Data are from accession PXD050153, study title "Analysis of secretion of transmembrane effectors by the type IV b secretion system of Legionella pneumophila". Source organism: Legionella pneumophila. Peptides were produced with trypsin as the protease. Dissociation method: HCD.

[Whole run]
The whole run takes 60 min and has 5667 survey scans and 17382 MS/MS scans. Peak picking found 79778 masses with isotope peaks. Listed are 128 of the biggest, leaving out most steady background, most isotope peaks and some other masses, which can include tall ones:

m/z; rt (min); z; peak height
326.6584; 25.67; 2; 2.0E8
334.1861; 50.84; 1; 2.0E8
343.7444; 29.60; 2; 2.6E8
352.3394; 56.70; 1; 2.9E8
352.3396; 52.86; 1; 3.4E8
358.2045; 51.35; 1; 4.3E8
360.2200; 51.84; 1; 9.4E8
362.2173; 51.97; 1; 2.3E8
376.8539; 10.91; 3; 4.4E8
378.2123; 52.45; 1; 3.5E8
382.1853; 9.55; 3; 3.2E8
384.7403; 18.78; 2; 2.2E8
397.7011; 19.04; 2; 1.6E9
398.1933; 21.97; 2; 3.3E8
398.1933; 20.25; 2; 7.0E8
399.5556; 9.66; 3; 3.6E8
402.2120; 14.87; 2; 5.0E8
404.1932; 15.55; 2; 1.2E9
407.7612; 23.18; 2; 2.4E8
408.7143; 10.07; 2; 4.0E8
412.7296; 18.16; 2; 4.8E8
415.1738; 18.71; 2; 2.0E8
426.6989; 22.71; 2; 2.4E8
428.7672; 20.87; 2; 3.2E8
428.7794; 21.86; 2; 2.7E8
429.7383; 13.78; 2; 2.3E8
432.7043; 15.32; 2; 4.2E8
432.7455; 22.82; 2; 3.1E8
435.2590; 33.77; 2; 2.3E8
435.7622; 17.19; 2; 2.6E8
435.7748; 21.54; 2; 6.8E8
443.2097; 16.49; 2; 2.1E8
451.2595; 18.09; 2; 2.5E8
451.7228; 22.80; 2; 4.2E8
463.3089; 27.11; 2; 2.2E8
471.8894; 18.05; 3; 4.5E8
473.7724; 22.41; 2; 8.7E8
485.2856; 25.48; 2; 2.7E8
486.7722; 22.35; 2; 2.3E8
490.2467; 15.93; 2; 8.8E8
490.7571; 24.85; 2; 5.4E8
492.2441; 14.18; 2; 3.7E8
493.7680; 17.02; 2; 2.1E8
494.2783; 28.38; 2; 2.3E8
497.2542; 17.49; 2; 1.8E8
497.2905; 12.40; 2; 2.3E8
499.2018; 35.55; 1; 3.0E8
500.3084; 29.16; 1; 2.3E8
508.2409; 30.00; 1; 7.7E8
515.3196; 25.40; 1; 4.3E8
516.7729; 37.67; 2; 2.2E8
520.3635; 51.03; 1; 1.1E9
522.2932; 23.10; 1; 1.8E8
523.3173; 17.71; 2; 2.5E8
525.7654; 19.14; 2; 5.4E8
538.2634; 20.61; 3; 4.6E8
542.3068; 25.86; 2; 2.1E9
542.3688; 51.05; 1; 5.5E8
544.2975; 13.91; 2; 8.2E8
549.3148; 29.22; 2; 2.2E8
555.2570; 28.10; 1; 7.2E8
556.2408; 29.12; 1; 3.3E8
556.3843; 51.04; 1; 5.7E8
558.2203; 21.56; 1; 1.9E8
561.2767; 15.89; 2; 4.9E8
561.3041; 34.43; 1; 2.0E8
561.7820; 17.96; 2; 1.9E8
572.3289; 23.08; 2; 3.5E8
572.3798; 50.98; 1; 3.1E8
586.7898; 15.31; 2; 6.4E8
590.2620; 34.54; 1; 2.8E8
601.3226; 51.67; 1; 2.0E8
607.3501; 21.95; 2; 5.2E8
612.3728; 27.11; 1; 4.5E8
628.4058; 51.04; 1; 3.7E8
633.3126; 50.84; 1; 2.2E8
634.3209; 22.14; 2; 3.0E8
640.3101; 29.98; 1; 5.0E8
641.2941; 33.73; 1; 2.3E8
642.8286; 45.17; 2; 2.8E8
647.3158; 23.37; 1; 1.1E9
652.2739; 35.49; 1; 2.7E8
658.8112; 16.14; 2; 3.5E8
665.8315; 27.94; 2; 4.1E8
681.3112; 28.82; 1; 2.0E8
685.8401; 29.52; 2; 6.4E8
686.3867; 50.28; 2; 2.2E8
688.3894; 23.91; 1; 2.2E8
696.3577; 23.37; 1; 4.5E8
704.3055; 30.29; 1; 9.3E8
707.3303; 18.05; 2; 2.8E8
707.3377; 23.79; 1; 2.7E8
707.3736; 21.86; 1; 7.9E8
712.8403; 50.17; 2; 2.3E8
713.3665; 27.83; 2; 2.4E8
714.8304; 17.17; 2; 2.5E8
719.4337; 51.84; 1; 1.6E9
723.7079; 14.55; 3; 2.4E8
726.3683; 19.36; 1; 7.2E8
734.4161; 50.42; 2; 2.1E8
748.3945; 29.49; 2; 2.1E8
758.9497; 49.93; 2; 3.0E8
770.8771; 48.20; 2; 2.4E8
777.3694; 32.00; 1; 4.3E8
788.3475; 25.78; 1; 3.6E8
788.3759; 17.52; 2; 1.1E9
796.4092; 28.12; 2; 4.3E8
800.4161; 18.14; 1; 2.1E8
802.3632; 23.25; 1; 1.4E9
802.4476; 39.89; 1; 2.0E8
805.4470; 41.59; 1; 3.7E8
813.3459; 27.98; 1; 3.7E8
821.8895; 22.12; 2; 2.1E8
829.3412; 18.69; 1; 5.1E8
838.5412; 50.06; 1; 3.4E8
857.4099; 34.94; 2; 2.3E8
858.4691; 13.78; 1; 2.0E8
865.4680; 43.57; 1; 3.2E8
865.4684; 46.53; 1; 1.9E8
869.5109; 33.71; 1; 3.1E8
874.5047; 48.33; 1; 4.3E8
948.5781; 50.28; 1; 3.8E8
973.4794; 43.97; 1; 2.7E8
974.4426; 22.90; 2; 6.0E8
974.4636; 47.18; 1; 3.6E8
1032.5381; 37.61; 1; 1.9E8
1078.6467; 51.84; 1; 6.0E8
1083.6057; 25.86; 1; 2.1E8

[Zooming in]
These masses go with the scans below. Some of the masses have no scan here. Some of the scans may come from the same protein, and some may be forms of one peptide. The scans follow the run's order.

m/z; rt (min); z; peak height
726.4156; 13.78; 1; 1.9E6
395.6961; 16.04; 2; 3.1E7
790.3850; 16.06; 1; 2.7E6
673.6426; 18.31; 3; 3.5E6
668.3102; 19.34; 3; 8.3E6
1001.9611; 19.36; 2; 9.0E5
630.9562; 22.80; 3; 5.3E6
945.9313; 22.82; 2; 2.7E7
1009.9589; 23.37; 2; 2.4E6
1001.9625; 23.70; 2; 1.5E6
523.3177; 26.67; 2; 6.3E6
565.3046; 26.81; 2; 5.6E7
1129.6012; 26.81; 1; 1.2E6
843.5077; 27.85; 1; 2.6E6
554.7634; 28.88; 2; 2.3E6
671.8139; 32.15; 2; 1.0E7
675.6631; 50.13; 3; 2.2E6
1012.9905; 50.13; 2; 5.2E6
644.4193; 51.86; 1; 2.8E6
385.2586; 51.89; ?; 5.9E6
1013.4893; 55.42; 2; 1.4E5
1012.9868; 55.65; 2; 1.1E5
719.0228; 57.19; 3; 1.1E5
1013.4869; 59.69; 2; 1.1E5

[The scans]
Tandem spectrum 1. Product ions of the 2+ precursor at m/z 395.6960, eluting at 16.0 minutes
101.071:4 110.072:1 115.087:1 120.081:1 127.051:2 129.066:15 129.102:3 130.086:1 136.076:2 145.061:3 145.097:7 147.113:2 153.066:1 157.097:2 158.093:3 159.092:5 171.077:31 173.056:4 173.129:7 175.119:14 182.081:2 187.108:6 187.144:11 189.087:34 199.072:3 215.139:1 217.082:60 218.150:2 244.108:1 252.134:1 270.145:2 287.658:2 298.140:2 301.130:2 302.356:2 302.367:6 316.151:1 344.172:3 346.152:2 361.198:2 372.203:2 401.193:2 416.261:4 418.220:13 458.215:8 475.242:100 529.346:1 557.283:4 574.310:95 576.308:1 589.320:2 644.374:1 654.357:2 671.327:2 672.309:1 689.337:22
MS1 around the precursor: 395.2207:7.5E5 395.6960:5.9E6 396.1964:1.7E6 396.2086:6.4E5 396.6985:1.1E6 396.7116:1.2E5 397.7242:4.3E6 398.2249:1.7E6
Marked peaks:
175.119	y1 +R
361.198	y2 +W
418.220	y3 +G
475.242	y4 +G
574.310	y5 +V
287.658	y5^2+
689.337	y6 +D
217.082	b2 +TD
316.151	b3 +V
158.093	y1-17
344.172	y2-17
401.193	y3-17
458.215	y4-17
557.283	y5-17
671.327	y6-18
672.309	y6-17
199.072	b2-18
298.140	b3-18
189.087	a2
129.102	VG-28 internal
157.097	VG internal
244.108	GW internal
301.130	GGW internal
159.092	imm(W)
Proposed sequence: TDVGGWR [confident, 99%]

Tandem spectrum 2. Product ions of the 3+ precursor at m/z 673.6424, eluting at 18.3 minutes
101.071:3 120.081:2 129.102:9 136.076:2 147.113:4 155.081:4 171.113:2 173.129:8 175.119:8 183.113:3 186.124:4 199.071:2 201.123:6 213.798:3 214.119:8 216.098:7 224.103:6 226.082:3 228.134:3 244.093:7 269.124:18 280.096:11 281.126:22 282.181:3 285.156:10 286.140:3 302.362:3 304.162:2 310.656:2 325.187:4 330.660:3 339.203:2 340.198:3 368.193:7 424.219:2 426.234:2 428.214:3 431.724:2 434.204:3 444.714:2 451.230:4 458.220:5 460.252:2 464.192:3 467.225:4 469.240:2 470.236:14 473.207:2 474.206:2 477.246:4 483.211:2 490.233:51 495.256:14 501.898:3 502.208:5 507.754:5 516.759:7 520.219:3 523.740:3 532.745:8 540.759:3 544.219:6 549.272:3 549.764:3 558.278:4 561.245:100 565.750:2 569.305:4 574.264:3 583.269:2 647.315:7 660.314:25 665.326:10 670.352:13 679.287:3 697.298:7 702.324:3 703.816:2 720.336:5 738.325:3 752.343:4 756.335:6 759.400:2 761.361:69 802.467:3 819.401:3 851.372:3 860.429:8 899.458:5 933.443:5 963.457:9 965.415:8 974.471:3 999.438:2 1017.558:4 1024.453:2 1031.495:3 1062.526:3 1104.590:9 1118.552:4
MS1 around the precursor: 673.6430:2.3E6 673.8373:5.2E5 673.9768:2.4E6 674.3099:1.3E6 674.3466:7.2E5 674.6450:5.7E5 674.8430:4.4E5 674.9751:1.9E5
Marked peaks:
175.119	y1 +R
304.162	y2 +E
464.192	y3 +C[Carbamidomethyl]
561.245	y4 +P
281.126	y4^2+
660.314	y5 +V
330.660	y5^2+
761.361	y6 +T
860.429	y7 +V
974.471	y8 +N
1031.495	y9 +G
544.219	y4-17
467.225	b6-64
101.071	a2
269.124	PGN internal
368.193	PGNV internal
469.240	PGNVT internal
Proposed sequence: AGTM[Oxidation]GPVC[Carbamidomethyl]TPGNVTVPC[Carbamidomethyl]ER [confident, 98%]

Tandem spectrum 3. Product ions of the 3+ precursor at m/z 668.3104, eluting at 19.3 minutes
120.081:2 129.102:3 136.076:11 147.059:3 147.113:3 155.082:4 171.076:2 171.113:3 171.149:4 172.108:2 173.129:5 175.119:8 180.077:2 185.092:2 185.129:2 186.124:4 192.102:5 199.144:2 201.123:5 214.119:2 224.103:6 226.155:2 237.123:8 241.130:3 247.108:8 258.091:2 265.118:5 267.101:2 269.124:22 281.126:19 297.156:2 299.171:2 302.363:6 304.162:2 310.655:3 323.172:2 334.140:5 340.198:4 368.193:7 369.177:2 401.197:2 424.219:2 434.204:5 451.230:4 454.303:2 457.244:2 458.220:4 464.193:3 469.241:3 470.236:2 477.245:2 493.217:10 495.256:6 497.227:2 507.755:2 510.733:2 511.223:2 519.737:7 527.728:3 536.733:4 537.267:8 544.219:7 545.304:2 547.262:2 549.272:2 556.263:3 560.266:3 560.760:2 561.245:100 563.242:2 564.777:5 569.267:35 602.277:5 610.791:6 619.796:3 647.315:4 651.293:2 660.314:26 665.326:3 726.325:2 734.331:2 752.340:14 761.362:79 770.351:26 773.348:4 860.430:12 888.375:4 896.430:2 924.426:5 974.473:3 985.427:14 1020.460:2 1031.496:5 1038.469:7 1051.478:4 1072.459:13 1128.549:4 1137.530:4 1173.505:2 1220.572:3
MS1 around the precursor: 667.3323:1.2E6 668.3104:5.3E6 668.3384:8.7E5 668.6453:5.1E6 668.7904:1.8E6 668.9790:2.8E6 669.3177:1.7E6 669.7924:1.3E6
Compared with scan 2, the neutral mass is about 16.00 Da lighter. Shared peaks include that scan's y3, y4, y4^2+, y5, y6, y7, y8 and y9.
Marked peaks:
175.119	y1 +R
304.162	y2 +E
464.193	y3 +C[Carbamidomethyl]
561.245	y4 +P
281.126	y4^2+
660.314	y5 +V
761.362	y6 +T
860.430	y7 +V
974.473	y8 +N
1031.496	y9 +G
1128.549	y10 +P
564.777	y10^2+
544.219	y4-17
556.263	y10-17^2+
155.082	GP internal
173.129	VT-28 internal
186.124	NV-28 internal
201.123	VT internal
214.119	NV internal
258.091	PC[Carbamidomethyl] internal
269.124	PGN internal
368.193	PGNV internal
469.241	PGNVT internal
Proposed sequence: AGTMGPVC[Carbamidomethyl]TPGNVTVPC[Carbamidomethyl]ER [confident, 99%]

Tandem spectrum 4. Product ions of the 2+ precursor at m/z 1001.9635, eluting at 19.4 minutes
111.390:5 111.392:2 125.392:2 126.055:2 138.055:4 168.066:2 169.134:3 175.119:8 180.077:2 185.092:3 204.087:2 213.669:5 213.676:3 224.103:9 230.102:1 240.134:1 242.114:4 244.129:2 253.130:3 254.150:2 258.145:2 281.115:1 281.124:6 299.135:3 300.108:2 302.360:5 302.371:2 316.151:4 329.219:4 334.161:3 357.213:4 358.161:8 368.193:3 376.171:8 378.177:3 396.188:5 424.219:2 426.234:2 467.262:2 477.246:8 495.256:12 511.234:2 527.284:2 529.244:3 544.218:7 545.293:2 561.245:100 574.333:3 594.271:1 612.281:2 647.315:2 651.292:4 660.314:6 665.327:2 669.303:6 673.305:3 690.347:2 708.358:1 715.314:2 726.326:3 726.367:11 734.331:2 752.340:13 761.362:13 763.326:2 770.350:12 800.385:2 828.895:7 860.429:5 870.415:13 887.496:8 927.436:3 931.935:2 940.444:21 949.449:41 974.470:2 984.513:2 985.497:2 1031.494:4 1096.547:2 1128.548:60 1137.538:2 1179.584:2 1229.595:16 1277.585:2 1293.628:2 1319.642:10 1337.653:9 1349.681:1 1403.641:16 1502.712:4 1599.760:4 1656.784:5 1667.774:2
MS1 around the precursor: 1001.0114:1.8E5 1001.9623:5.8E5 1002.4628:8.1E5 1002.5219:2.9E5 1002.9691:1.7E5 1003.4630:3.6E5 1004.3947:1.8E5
Same neutral mass as scan 3, in a different charge state and at about the same time. Shared peaks include scan 3's y1, y4, y5, y6, y7, y8, y9 and y10.
Marked peaks:
175.119	y1 +R
561.245	y4 +PC[Carbamidomethyl]E
660.314	y5 +V
761.362	y6 +T
860.429	y7 +V
974.470	y8 +N
1031.494	y9 +G
1128.548	y10 +P
1229.595	y11 +T
544.218	y4-17
254.150	GPV internal
368.193	PGNV internal
612.281	PVC[Carbamidomethyl]TPG internal
Proposed sequence: AGTMGPVC[Carbamidomethyl]TPGNVTVPC[Carbamidomethyl]ER [confident, 99%]

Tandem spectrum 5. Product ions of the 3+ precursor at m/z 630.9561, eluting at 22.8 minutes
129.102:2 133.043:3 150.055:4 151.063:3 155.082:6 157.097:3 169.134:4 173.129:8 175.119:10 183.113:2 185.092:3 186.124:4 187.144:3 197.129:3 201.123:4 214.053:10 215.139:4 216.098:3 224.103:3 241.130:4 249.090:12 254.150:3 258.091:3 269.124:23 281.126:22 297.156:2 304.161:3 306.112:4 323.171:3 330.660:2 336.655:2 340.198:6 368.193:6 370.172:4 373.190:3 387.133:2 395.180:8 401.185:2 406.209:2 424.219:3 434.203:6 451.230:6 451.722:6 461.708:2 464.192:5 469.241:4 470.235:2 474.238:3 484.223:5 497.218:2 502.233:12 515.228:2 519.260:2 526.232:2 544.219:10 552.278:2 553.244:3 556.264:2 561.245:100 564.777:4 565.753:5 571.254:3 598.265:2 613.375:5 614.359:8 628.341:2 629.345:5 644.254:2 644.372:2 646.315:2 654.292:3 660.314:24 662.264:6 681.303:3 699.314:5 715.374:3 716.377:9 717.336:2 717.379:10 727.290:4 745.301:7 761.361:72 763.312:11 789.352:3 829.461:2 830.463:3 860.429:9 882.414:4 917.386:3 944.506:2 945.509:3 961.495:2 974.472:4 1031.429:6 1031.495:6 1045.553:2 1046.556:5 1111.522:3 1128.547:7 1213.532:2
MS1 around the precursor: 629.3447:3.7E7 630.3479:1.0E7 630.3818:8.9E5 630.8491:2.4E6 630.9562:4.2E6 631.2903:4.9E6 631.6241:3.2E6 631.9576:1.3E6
Against scan 2, the neutral mass is about 128.06 Da lighter. Recurring here: scan 2's y4, y4^2+, y5, y5^2+, y6, y7, y8 and y9.
Marked peaks:
175.119	y1 +R
304.161	y2 +E
464.192	y3 +C[Carbamidomethyl]
561.245	y4 +P
281.126	y4^2+
660.314	y5 +V
330.660	y5^2+
761.361	y6 +T
860.429	y7 +V
974.472	y8 +N
1031.495	y9 +G
1128.547	y10 +P
564.777	y10^2+
249.090	b2 +TM[Oxidation]
306.112	b3 +G
502.233	b5 +PV
662.264	b6 +C[Carbamidomethyl]
763.312	b7 +T
917.386	b9 +PG
1031.429	b10 +N
544.219	y4-17
1111.522	y10-17
556.264	y10-17^2+
185.092	b2-64
484.223	b5-18
598.265	b6-64
644.254	b6-18
699.314	b7-64
745.301	b7-18
1213.532	b12-18
474.238	a5
155.082	GP internal
169.134	PV-28 internal
173.129	VT-28 internal
183.113	VT-18 internal
197.129	PV internal
201.123	VT internal
254.150	GPV internal
258.091	PC[Carbamidomethyl] internal
269.124	PGN internal
368.193	PGNV internal
370.172	TPGN internal
387.133	PC[Carbamidomethyl]E internal
401.185	M[Oxidation]GPV internal
469.241	PGNVT internal
133.043	imm(C(cam))
Proposed sequence: TM[Oxidation]GPVC[Carbamidomethyl]TPGNVTVPC[Carbamidomethyl]ER [confident, 99%]

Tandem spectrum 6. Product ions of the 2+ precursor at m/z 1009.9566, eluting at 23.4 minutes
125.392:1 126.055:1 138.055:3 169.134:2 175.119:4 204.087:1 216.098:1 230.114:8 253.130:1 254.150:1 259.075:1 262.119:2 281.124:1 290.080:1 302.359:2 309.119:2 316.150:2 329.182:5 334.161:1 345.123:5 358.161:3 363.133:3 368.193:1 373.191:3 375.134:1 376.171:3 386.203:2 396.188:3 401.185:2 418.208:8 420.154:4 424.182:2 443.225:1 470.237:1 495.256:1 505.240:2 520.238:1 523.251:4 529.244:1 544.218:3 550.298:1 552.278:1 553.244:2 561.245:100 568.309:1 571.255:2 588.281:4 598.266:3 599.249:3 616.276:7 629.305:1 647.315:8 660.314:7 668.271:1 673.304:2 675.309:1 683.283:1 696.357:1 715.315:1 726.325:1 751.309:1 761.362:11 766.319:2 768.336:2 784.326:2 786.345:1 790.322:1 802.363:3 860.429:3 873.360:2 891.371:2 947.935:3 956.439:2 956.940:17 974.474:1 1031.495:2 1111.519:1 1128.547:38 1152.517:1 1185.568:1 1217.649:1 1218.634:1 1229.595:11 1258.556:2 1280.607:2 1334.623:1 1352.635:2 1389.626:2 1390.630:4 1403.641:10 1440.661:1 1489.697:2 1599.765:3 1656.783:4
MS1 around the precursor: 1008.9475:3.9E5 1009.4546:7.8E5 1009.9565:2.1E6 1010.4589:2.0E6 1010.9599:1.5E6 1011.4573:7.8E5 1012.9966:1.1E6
The same neutral mass as scan 2, in a different charge state, but 5 min later. Shared peaks include scan 2's y1, y4, y5, y6, y7, y8 and y9.
Marked peaks:
175.119	y1 +R
561.245	y4 +PC[Carbamidomethyl]E
660.314	y5 +V
761.362	y6 +T
860.429	y7 +V
974.474	y8 +N
1031.495	y9 +G
1128.547	y10 +P
1229.595	y11 +T
1389.626	y12 +C[Carbamidomethyl]
230.114	b3 +AGT
790.322	b8
891.371	b9 +T
1258.556	b13
544.218	y4-17
1111.519	y10-17
726.325	b8-64
873.360	b9-18
1440.661	b15-18
254.150	GPV internal
290.080	C[Carbamidomethyl]E internal
363.133	GTM[Oxidation]G internal
368.193	PGNV internal
401.185	M[Oxidation]GPV internal
568.309	PGNVTV internal
Proposed sequence: AGTM[Oxidation]GPVC[Carbamidomethyl]TPGNVTVPC[Carbamidomethyl]ER [confident, 99%]

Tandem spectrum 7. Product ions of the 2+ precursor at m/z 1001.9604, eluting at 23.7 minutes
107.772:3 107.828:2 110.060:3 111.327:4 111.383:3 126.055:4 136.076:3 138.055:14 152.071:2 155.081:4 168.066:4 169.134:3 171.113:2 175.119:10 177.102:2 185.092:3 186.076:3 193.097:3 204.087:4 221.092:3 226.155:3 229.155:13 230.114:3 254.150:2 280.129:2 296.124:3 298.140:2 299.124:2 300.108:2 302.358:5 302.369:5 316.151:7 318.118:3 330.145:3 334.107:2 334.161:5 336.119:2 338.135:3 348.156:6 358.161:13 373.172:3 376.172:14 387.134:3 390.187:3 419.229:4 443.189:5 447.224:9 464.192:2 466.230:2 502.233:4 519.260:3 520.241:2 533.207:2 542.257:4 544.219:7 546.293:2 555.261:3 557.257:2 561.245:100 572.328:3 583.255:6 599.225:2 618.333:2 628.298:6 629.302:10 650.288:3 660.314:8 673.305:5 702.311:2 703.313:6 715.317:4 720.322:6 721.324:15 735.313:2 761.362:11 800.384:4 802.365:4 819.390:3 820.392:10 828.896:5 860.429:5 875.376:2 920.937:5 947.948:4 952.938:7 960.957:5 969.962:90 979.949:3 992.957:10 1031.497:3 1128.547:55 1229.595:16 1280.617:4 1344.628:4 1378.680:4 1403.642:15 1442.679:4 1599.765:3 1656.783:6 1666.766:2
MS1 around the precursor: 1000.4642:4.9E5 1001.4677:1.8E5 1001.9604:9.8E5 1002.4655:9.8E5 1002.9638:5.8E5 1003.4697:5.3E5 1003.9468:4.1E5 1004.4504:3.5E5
Same neutral mass as scan 3, in a different charge state, but 4 min later. The peaks in common include that scan's y1, y3, y4, y5, y6, y7, y9 and y10.
Marked peaks:
175.119	y1 +R
464.192	y3 +C[Carbamidomethyl]E
561.245	y4 +P
660.314	y5 +V
761.362	y6 +T
860.429	y7 +V
1031.497	y9 +GN
1128.547	y10 +P
1229.595	y11 +T
230.114	b3 +AGT
875.376	b9
1442.679	b15
544.219	y4-17
992.957	precursor-18^2+
254.150	GPV internal
387.134	PC[Carbamidomethyl]E internal
555.261	PVC[Carbamidomethyl]TP internal
Proposed sequence: AGTMGPVC[Carbamidomethyl]TPGNVTVPC[Carbamidomethyl]ER [confident, 99%]

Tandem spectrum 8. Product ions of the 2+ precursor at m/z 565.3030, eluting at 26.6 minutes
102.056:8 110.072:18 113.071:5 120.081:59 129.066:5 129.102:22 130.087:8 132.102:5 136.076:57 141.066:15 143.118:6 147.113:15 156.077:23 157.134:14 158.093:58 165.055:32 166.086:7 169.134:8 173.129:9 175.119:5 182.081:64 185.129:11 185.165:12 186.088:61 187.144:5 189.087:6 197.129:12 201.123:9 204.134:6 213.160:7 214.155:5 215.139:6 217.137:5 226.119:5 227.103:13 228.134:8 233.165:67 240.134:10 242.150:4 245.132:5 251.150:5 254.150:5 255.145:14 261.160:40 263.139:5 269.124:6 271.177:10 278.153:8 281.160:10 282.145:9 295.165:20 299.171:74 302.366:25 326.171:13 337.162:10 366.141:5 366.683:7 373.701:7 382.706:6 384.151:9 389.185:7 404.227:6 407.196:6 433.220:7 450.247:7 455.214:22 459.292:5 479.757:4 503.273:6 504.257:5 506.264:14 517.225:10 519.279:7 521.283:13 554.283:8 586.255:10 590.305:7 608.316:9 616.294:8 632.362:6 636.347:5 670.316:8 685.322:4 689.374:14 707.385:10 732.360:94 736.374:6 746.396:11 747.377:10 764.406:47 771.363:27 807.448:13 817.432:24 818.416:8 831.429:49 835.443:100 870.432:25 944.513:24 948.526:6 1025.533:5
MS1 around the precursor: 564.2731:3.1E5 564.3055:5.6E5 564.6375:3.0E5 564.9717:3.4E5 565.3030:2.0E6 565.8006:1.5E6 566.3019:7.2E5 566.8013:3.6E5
Marked peaks:
147.113	y1 +K
278.153	y2 +M
407.196	y3 +E
506.264	y4 +V
732.360	y6 +PE
366.683	y6^2+
831.429	y7 +V
944.513	y8 +I
186.088	b2 +NA
299.171	b3 +I
129.102	y1-18
130.087	y1-17
389.185	y3-18
281.160	b3-18
282.145	b3-17
158.093	a2
271.177	a3
326.171	VPE internal
455.214	PEVE internal
586.255	PEVEM internal
102.056	imm(E)
Proposed sequence: NAIVPEVEMK [confident, 99%]

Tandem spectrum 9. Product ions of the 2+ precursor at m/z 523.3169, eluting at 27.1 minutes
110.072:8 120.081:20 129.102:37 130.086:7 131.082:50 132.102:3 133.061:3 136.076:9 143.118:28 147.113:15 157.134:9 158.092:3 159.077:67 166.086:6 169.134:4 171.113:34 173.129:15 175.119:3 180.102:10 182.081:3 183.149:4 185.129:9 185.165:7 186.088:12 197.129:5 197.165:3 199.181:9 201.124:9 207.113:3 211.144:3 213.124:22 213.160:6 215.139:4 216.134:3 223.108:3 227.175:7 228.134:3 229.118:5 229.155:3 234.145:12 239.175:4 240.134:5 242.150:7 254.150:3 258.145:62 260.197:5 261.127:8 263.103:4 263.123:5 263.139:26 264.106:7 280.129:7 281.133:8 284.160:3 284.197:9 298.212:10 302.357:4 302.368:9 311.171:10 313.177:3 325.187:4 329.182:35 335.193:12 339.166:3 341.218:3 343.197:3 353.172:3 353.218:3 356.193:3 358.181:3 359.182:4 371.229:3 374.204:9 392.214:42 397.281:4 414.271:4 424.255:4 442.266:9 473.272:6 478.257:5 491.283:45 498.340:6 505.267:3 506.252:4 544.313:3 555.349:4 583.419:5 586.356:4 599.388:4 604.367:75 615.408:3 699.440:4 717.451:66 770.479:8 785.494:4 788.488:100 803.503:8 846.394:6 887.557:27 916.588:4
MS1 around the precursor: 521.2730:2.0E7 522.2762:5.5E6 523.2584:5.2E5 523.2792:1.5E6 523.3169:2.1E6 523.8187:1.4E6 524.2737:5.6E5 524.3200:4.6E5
Marked peaks:
147.113	y1 +K
234.145	y2 +S
335.193	y3 +T
392.214	y4 +G
491.283	y5 +V
604.367	y6 +L
717.451	y7 +I
788.488	y8 +A
887.557	y9 +V
159.077	b2 +SA
258.145	b3 +V
329.182	b4 +A
442.266	b5 +I
555.349	b6 +L
129.102	y1-18
130.086	y1-17
216.134	y2-18
374.204	y4-18
473.272	y5-18
586.356	y6-18
699.440	y7-18
770.479	y8-18
240.134	b3-18
311.171	b4-18
424.255	b5-18
131.082	a2
414.271	a5
143.118	AV-28 internal
157.134	AI-28 internal
171.113	AV internal
185.129	AI internal
185.165	LV-28 internal
199.181	IL-28 internal
213.160	LV internal
227.175	IL internal
242.150	AVA internal
284.197	VAI internal
298.212	AIL internal
371.229	LVGT internal
397.281	VAIL internal
Proposed sequence: SAVAILVGTSK [confident, 99%]

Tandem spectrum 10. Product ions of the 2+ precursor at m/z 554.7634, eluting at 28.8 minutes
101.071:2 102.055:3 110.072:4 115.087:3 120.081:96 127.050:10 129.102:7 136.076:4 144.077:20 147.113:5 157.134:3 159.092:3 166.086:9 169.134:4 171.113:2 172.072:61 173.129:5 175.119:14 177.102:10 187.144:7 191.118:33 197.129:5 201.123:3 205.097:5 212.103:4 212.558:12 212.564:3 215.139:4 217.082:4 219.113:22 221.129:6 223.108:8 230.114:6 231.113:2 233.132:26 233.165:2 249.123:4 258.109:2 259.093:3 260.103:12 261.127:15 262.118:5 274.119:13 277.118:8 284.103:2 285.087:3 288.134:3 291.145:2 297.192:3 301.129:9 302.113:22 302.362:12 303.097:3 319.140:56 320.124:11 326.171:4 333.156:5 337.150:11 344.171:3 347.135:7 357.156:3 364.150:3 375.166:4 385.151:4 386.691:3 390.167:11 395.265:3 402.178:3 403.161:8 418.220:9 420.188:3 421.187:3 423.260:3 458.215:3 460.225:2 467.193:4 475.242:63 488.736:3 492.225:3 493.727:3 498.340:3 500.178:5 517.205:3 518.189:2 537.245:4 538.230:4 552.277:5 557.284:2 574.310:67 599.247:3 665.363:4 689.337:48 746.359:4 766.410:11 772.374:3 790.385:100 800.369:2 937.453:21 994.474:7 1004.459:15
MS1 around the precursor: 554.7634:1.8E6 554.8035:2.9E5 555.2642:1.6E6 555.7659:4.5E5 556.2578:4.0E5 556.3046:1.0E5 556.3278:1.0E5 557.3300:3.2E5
Against scan 1, the neutral mass is about 318.13 Da heavier. Shared peaks include scan 1's y1, y3, y4, y5 and y6.
Marked peaks:
175.119	y1 +R
418.220	y3 +GW
475.242	y4 +G
574.310	y5 +V
689.337	y6 +D
790.385	y7 +T
937.453	y8 +F
994.474	y9 +G
172.072	b2 +NG
319.140	b3 +F
420.188	b4 +T
344.171	y2-17
458.215	y4-17
557.284	y5-17
772.374	y7-18
386.691	y7-18^2+
460.225	y8-18^2+
488.736	y9-18^2+
301.129	b3-18
302.113	b3-17
402.178	b4-18
403.161	b4-17
517.205	b5-18
518.189	b5-17
144.077	a2
291.145	a3
177.102	GF-28 internal
205.097	GF internal
217.082	TD internal
221.129	FT-28 internal
231.113	FT-18 internal
249.123	FT internal
364.150	FTD internal
120.081	imm(F)
159.092	imm(W)
Proposed sequence: NGFTDVGGWR [confident, 99%]

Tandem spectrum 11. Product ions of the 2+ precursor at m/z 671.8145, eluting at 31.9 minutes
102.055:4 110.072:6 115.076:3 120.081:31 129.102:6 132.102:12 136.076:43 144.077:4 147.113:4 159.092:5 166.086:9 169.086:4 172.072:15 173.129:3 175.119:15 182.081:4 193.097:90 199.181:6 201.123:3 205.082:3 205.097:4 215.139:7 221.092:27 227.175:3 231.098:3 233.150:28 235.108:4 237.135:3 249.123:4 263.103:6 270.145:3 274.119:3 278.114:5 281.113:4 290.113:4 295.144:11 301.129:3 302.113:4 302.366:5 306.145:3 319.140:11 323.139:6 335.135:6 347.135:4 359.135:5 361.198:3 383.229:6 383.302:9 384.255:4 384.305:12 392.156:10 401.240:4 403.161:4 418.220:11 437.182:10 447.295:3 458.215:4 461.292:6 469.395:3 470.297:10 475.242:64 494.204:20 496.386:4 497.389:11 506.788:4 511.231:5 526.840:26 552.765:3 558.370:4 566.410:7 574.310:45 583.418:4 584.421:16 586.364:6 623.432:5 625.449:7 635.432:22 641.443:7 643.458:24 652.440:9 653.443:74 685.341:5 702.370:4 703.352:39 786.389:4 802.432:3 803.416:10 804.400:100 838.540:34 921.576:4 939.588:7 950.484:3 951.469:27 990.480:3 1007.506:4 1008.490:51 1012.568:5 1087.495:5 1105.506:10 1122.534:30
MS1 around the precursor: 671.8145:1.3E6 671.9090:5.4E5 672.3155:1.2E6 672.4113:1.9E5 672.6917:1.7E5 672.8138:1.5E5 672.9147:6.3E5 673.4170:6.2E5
Marked peaks:
175.119	y1 +R
361.198	y2 +W
703.352	y6
804.400	y7 +T
951.469	y8 +F
1008.490	y9 +G
1122.534	y10 +N
221.092	b2 +GY
335.135	b3 +N
392.156	b4 +G
685.341	y6-18
786.389	y7-18
990.480	y9-18
1105.506	y10-17
552.765	y10-18^2+
193.097	a2
144.077	NG-28 internal
172.072	NG internal
205.097	GF internal
249.123	FT internal
278.114	YN internal
306.145	GFT internal
319.140	NGF internal
120.081	imm(F)
136.076	imm(Y)
159.092	imm(W)
Proposed sequence: GYNGFTDVGAWR [confident, 98%]

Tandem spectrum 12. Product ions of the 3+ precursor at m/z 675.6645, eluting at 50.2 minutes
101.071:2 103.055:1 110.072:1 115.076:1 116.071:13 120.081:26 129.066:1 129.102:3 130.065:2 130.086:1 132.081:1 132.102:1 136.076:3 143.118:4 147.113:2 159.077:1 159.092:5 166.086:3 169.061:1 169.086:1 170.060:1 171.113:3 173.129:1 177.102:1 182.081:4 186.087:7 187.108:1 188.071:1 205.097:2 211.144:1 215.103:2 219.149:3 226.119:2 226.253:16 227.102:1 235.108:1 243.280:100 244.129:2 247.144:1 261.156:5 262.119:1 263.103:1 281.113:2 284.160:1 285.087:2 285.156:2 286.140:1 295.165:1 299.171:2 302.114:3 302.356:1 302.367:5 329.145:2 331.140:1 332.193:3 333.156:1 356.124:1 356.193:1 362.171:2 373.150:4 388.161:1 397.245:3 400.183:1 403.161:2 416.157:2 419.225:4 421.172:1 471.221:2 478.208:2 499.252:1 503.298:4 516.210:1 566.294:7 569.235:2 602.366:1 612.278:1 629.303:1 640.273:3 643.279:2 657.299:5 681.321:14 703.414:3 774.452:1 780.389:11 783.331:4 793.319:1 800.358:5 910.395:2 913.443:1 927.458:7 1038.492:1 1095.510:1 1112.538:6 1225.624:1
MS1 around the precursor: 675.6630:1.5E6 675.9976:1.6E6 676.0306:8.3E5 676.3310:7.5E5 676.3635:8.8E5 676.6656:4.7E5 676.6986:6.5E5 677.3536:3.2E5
Marked peaks:
147.113	y1 +K
261.156	y2 +N
332.193	y3 +A
419.225	y4 +S
566.294	y5 +F
681.321	y6 +D
780.389	y7 +V
927.458	y8 +F
1112.538	y10 +GQ
1225.624	y11 +L
302.114	b2 +WD
373.150	b3 +A
800.358	b7
913.443	b8 +L
129.102	y1-18
130.086	y1-17
244.129	y2-17
1038.492	y9-17
1095.510	y10-17
783.331	b7-17
299.171	AIN internal
333.156	GQF internal
362.171	FVD internal
421.172	DFSA internal
101.071	imm(Q)
120.081	imm(F)
159.092	imm(W)
Proposed sequence: WDAINAELGQFVDFSANK [confident, 99%]

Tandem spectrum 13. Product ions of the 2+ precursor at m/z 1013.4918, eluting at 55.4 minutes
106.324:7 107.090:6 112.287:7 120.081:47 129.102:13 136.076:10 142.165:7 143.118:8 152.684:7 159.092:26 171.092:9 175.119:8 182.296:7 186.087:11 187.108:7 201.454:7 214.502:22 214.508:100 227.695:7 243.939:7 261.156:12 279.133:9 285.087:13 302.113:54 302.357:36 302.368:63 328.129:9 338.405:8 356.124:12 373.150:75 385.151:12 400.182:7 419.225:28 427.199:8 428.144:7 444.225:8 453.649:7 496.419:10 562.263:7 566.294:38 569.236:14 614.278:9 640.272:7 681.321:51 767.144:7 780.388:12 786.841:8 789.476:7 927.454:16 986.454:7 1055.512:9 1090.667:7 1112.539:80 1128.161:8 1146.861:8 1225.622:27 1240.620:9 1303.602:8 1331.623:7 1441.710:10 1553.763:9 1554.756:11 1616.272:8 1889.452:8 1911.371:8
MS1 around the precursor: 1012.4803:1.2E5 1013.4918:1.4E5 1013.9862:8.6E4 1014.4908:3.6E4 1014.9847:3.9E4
Marked peaks:
261.156	y2 +NK
419.225	y4 +SA
566.294	y5 +F
681.321	y6 +D
780.388	y7 +V
927.454	y8 +F
1055.512	y9 +Q
1112.539	y10 +G
1225.622	y11 +L
302.113	b2 +WD
373.150	b3 +A
129.102	y1-18
186.087	NA internal
120.081	imm(F)
159.092	imm(W)
Proposed sequence: WDAINAELGQFVDFSANK with an M+1 precursor [confident, 98%]

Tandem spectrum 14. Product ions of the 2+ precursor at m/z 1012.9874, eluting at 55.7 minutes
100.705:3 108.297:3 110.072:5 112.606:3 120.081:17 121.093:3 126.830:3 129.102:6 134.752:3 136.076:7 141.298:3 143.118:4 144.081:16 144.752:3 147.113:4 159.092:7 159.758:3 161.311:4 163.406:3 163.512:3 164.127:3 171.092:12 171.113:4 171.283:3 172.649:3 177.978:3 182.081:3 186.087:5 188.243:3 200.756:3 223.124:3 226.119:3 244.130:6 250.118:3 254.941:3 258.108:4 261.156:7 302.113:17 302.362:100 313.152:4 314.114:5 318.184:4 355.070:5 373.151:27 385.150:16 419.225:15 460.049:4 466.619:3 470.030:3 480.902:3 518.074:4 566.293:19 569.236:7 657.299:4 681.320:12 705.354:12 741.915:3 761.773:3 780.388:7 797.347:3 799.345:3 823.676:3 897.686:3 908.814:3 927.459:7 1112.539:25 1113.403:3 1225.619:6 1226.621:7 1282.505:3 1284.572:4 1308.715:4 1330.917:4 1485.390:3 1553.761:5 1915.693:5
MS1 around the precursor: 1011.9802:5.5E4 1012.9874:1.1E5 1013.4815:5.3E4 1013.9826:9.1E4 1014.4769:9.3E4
The same neutral mass as scan 12, at another charge, but 5 min later. Shared peaks include scan 12's y2, y4, y5, y6, y7, y8, y10 and y11.
Marked peaks:
147.113	y1 +K
261.156	y2 +N
419.225	y4 +SA
566.293	y5 +F
681.320	y6 +D
780.388	y7 +V
927.459	y8 +F
1112.539	y10 +GQ
1225.619	y11 +L
302.113	b2 +WD
373.151	b3 +A
129.102	y1-18
244.130	y2-17
120.081	imm(F)
159.092	imm(W)
1226.621	y11 M+1
Proposed sequence: WDAINAELGQFVDFSANK [confident, 99%]

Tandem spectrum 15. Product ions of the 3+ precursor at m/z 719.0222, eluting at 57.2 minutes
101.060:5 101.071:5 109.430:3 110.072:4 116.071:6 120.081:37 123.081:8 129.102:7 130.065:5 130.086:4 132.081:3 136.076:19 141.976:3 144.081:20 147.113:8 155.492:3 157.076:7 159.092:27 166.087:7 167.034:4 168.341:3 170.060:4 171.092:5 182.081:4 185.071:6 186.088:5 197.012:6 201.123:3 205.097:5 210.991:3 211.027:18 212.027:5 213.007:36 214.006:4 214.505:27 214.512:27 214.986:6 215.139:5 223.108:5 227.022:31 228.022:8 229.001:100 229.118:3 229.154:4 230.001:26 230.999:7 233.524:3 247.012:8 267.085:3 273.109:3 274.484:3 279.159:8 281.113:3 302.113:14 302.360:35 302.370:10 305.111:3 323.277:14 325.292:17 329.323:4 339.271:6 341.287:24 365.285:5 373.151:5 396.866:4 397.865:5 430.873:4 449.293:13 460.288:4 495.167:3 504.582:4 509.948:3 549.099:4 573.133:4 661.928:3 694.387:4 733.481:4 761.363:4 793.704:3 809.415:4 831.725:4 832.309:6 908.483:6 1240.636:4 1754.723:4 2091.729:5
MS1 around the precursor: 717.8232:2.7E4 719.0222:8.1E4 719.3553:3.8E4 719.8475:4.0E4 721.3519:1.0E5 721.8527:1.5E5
Marked peaks:
147.113	y1 +K
460.288	y4 +ANK
694.387	y6 +FS
809.415	y7 +D
908.483	y8 +V
1240.636	y11 +GQF
302.113	b2 +WD
373.151	b3 +A
129.102	y1-18
130.086	y1-17
101.071	imm(Q)
120.081	imm(F)
159.092	imm(W)
Proposed sequence: WDAIN[Deamidated]AELGQFVDFSANKK with an M+1 precursor [probable, 85%]

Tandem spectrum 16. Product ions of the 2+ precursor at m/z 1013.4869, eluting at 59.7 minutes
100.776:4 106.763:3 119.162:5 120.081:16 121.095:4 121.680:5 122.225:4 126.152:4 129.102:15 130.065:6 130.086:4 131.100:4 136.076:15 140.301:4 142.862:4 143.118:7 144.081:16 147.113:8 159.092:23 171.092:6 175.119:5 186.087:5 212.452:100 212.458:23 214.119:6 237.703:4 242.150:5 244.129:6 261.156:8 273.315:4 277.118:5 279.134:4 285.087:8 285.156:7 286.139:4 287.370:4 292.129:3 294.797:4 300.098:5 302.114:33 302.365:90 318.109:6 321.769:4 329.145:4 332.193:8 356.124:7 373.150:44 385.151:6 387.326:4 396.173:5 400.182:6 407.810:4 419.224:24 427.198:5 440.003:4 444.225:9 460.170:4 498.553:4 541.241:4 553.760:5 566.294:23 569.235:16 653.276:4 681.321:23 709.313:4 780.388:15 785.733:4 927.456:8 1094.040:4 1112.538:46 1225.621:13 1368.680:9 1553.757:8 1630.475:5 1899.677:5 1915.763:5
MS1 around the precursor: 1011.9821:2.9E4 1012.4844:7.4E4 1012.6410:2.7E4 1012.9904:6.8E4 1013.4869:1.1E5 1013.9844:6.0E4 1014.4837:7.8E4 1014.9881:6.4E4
Compared with scan 12, this peptide measures about 0.99 Da heavier. The peaks in common include scan 12's y3, y4, y5, y6, y7, y8, y10 and y11.
Marked peaks:
147.113	y1 +K
261.156	y2 +N
332.193	y3 +A
419.224	y4 +S
566.294	y5 +F
681.321	y6 +D
780.388	y7 +V
927.456	y8 +F
1112.538	y10 +GQ
1225.621	y11 +L
302.114	b2 +WD
373.150	b3 +A
129.102	y1-18
130.086	y1-17
244.129	y2-17
120.081	imm(F)
159.092	imm(W)
Proposed sequence: WDAIN[Deamidated]AELGQFVDFSANK [likely, 75%]; WDAINAELGQFVDFSANK with an M+1 precursor [unlikely, 15%]

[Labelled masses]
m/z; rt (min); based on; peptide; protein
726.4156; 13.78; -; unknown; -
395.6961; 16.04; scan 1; TDVGGWR; a variant or close relative of Major outer membrane protein (Q5ZRC1)
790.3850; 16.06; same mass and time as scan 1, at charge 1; TDVGGWR; a variant or close relative of Major outer membrane protein (Q5ZRC1)
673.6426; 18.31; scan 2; AGTM[Oxidation]GPVC[Carbamidomethyl]TPGNVTVPC[Carbamidomethyl]ER; Major outer membrane protein (Q5ZRC1)
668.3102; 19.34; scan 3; AGTMGPVC[Carbamidomethyl]TPGNVTVPC[Carbamidomethyl]ER; Major outer membrane protein (Q5ZRC1)
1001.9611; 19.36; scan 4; AGTMGPVC[Carbamidomethyl]TPGNVTVPC[Carbamidomethyl]ER; Major outer membrane protein (Q5ZRC1)
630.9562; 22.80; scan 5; TM[Oxidation]GPVC[Carbamidomethyl]TPGNVTVPC[Carbamidomethyl]ER; Major outer membrane protein (Q5ZRC1)
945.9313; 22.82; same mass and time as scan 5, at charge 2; TM[Oxidation]GPVC[Carbamidomethyl]TPGNVTVPC[Carbamidomethyl]ER; Major outer membrane protein (Q5ZRC1)
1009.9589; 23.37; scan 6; AGTM[Oxidation]GPVC[Carbamidomethyl]TPGNVTVPC[Carbamidomethyl]ER; Major outer membrane protein (Q5ZRC1)
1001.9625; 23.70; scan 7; AGTMGPVC[Carbamidomethyl]TPGNVTVPC[Carbamidomethyl]ER; Major outer membrane protein (Q5ZRC1)
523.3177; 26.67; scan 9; SAVAILVGTSK; a variant or close relative of Major outer membrane protein (Q5ZRC1)
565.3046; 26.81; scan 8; NAIVPEVEMK; a variant or close relative of Major outer membrane protein (Q5ZRC1)
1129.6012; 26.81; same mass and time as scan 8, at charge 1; NAIVPEVEMK; a variant or close relative of Major outer membrane protein (Q5ZRC1)
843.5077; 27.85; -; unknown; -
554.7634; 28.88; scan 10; NGFTDVGGWR; a variant or close relative of Major outer membrane protein (Q5ZRC1)
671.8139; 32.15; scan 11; GYNGFTDVGAWR; a variant or close relative of Major outer membrane protein (Q5ZRC1)
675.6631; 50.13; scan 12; WDAINAELGQFVDFSANK; a variant or close relative of Major outer membrane protein (Q5ZRC1)
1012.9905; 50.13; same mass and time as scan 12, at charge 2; WDAINAELGQFVDFSANK; a variant or close relative of Major outer membrane protein (Q5ZRC1)
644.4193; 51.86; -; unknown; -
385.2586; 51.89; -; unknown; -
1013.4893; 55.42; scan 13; WDAINAELGQFVDFSANK with an M+1 precursor; a variant or close relative of Major outer membrane protein (Q5ZRC1)
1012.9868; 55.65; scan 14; WDAINAELGQFVDFSANK; a variant or close relative of Major outer membrane protein (Q5ZRC1)
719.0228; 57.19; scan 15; WDAIN[Deamidated]AELGQFVDFSANKK with an M+1 precursor; a variant or close relative of Major outer membrane protein (Q5ZRC1)
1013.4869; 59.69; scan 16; WDAIN[Deamidated]AELGQFVDFSANK (uncertain); a variant or close relative of Major outer membrane protein (Q5ZRC1)

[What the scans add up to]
- Scans 1, 2, 3, 4, 5, 6, 7, 8, 9, 10, 11, 12, 13, 14, 15 and 16: 9 peptides of Major outer membrane protein (lpg2961, Q5ZRC1) or of its close relatives.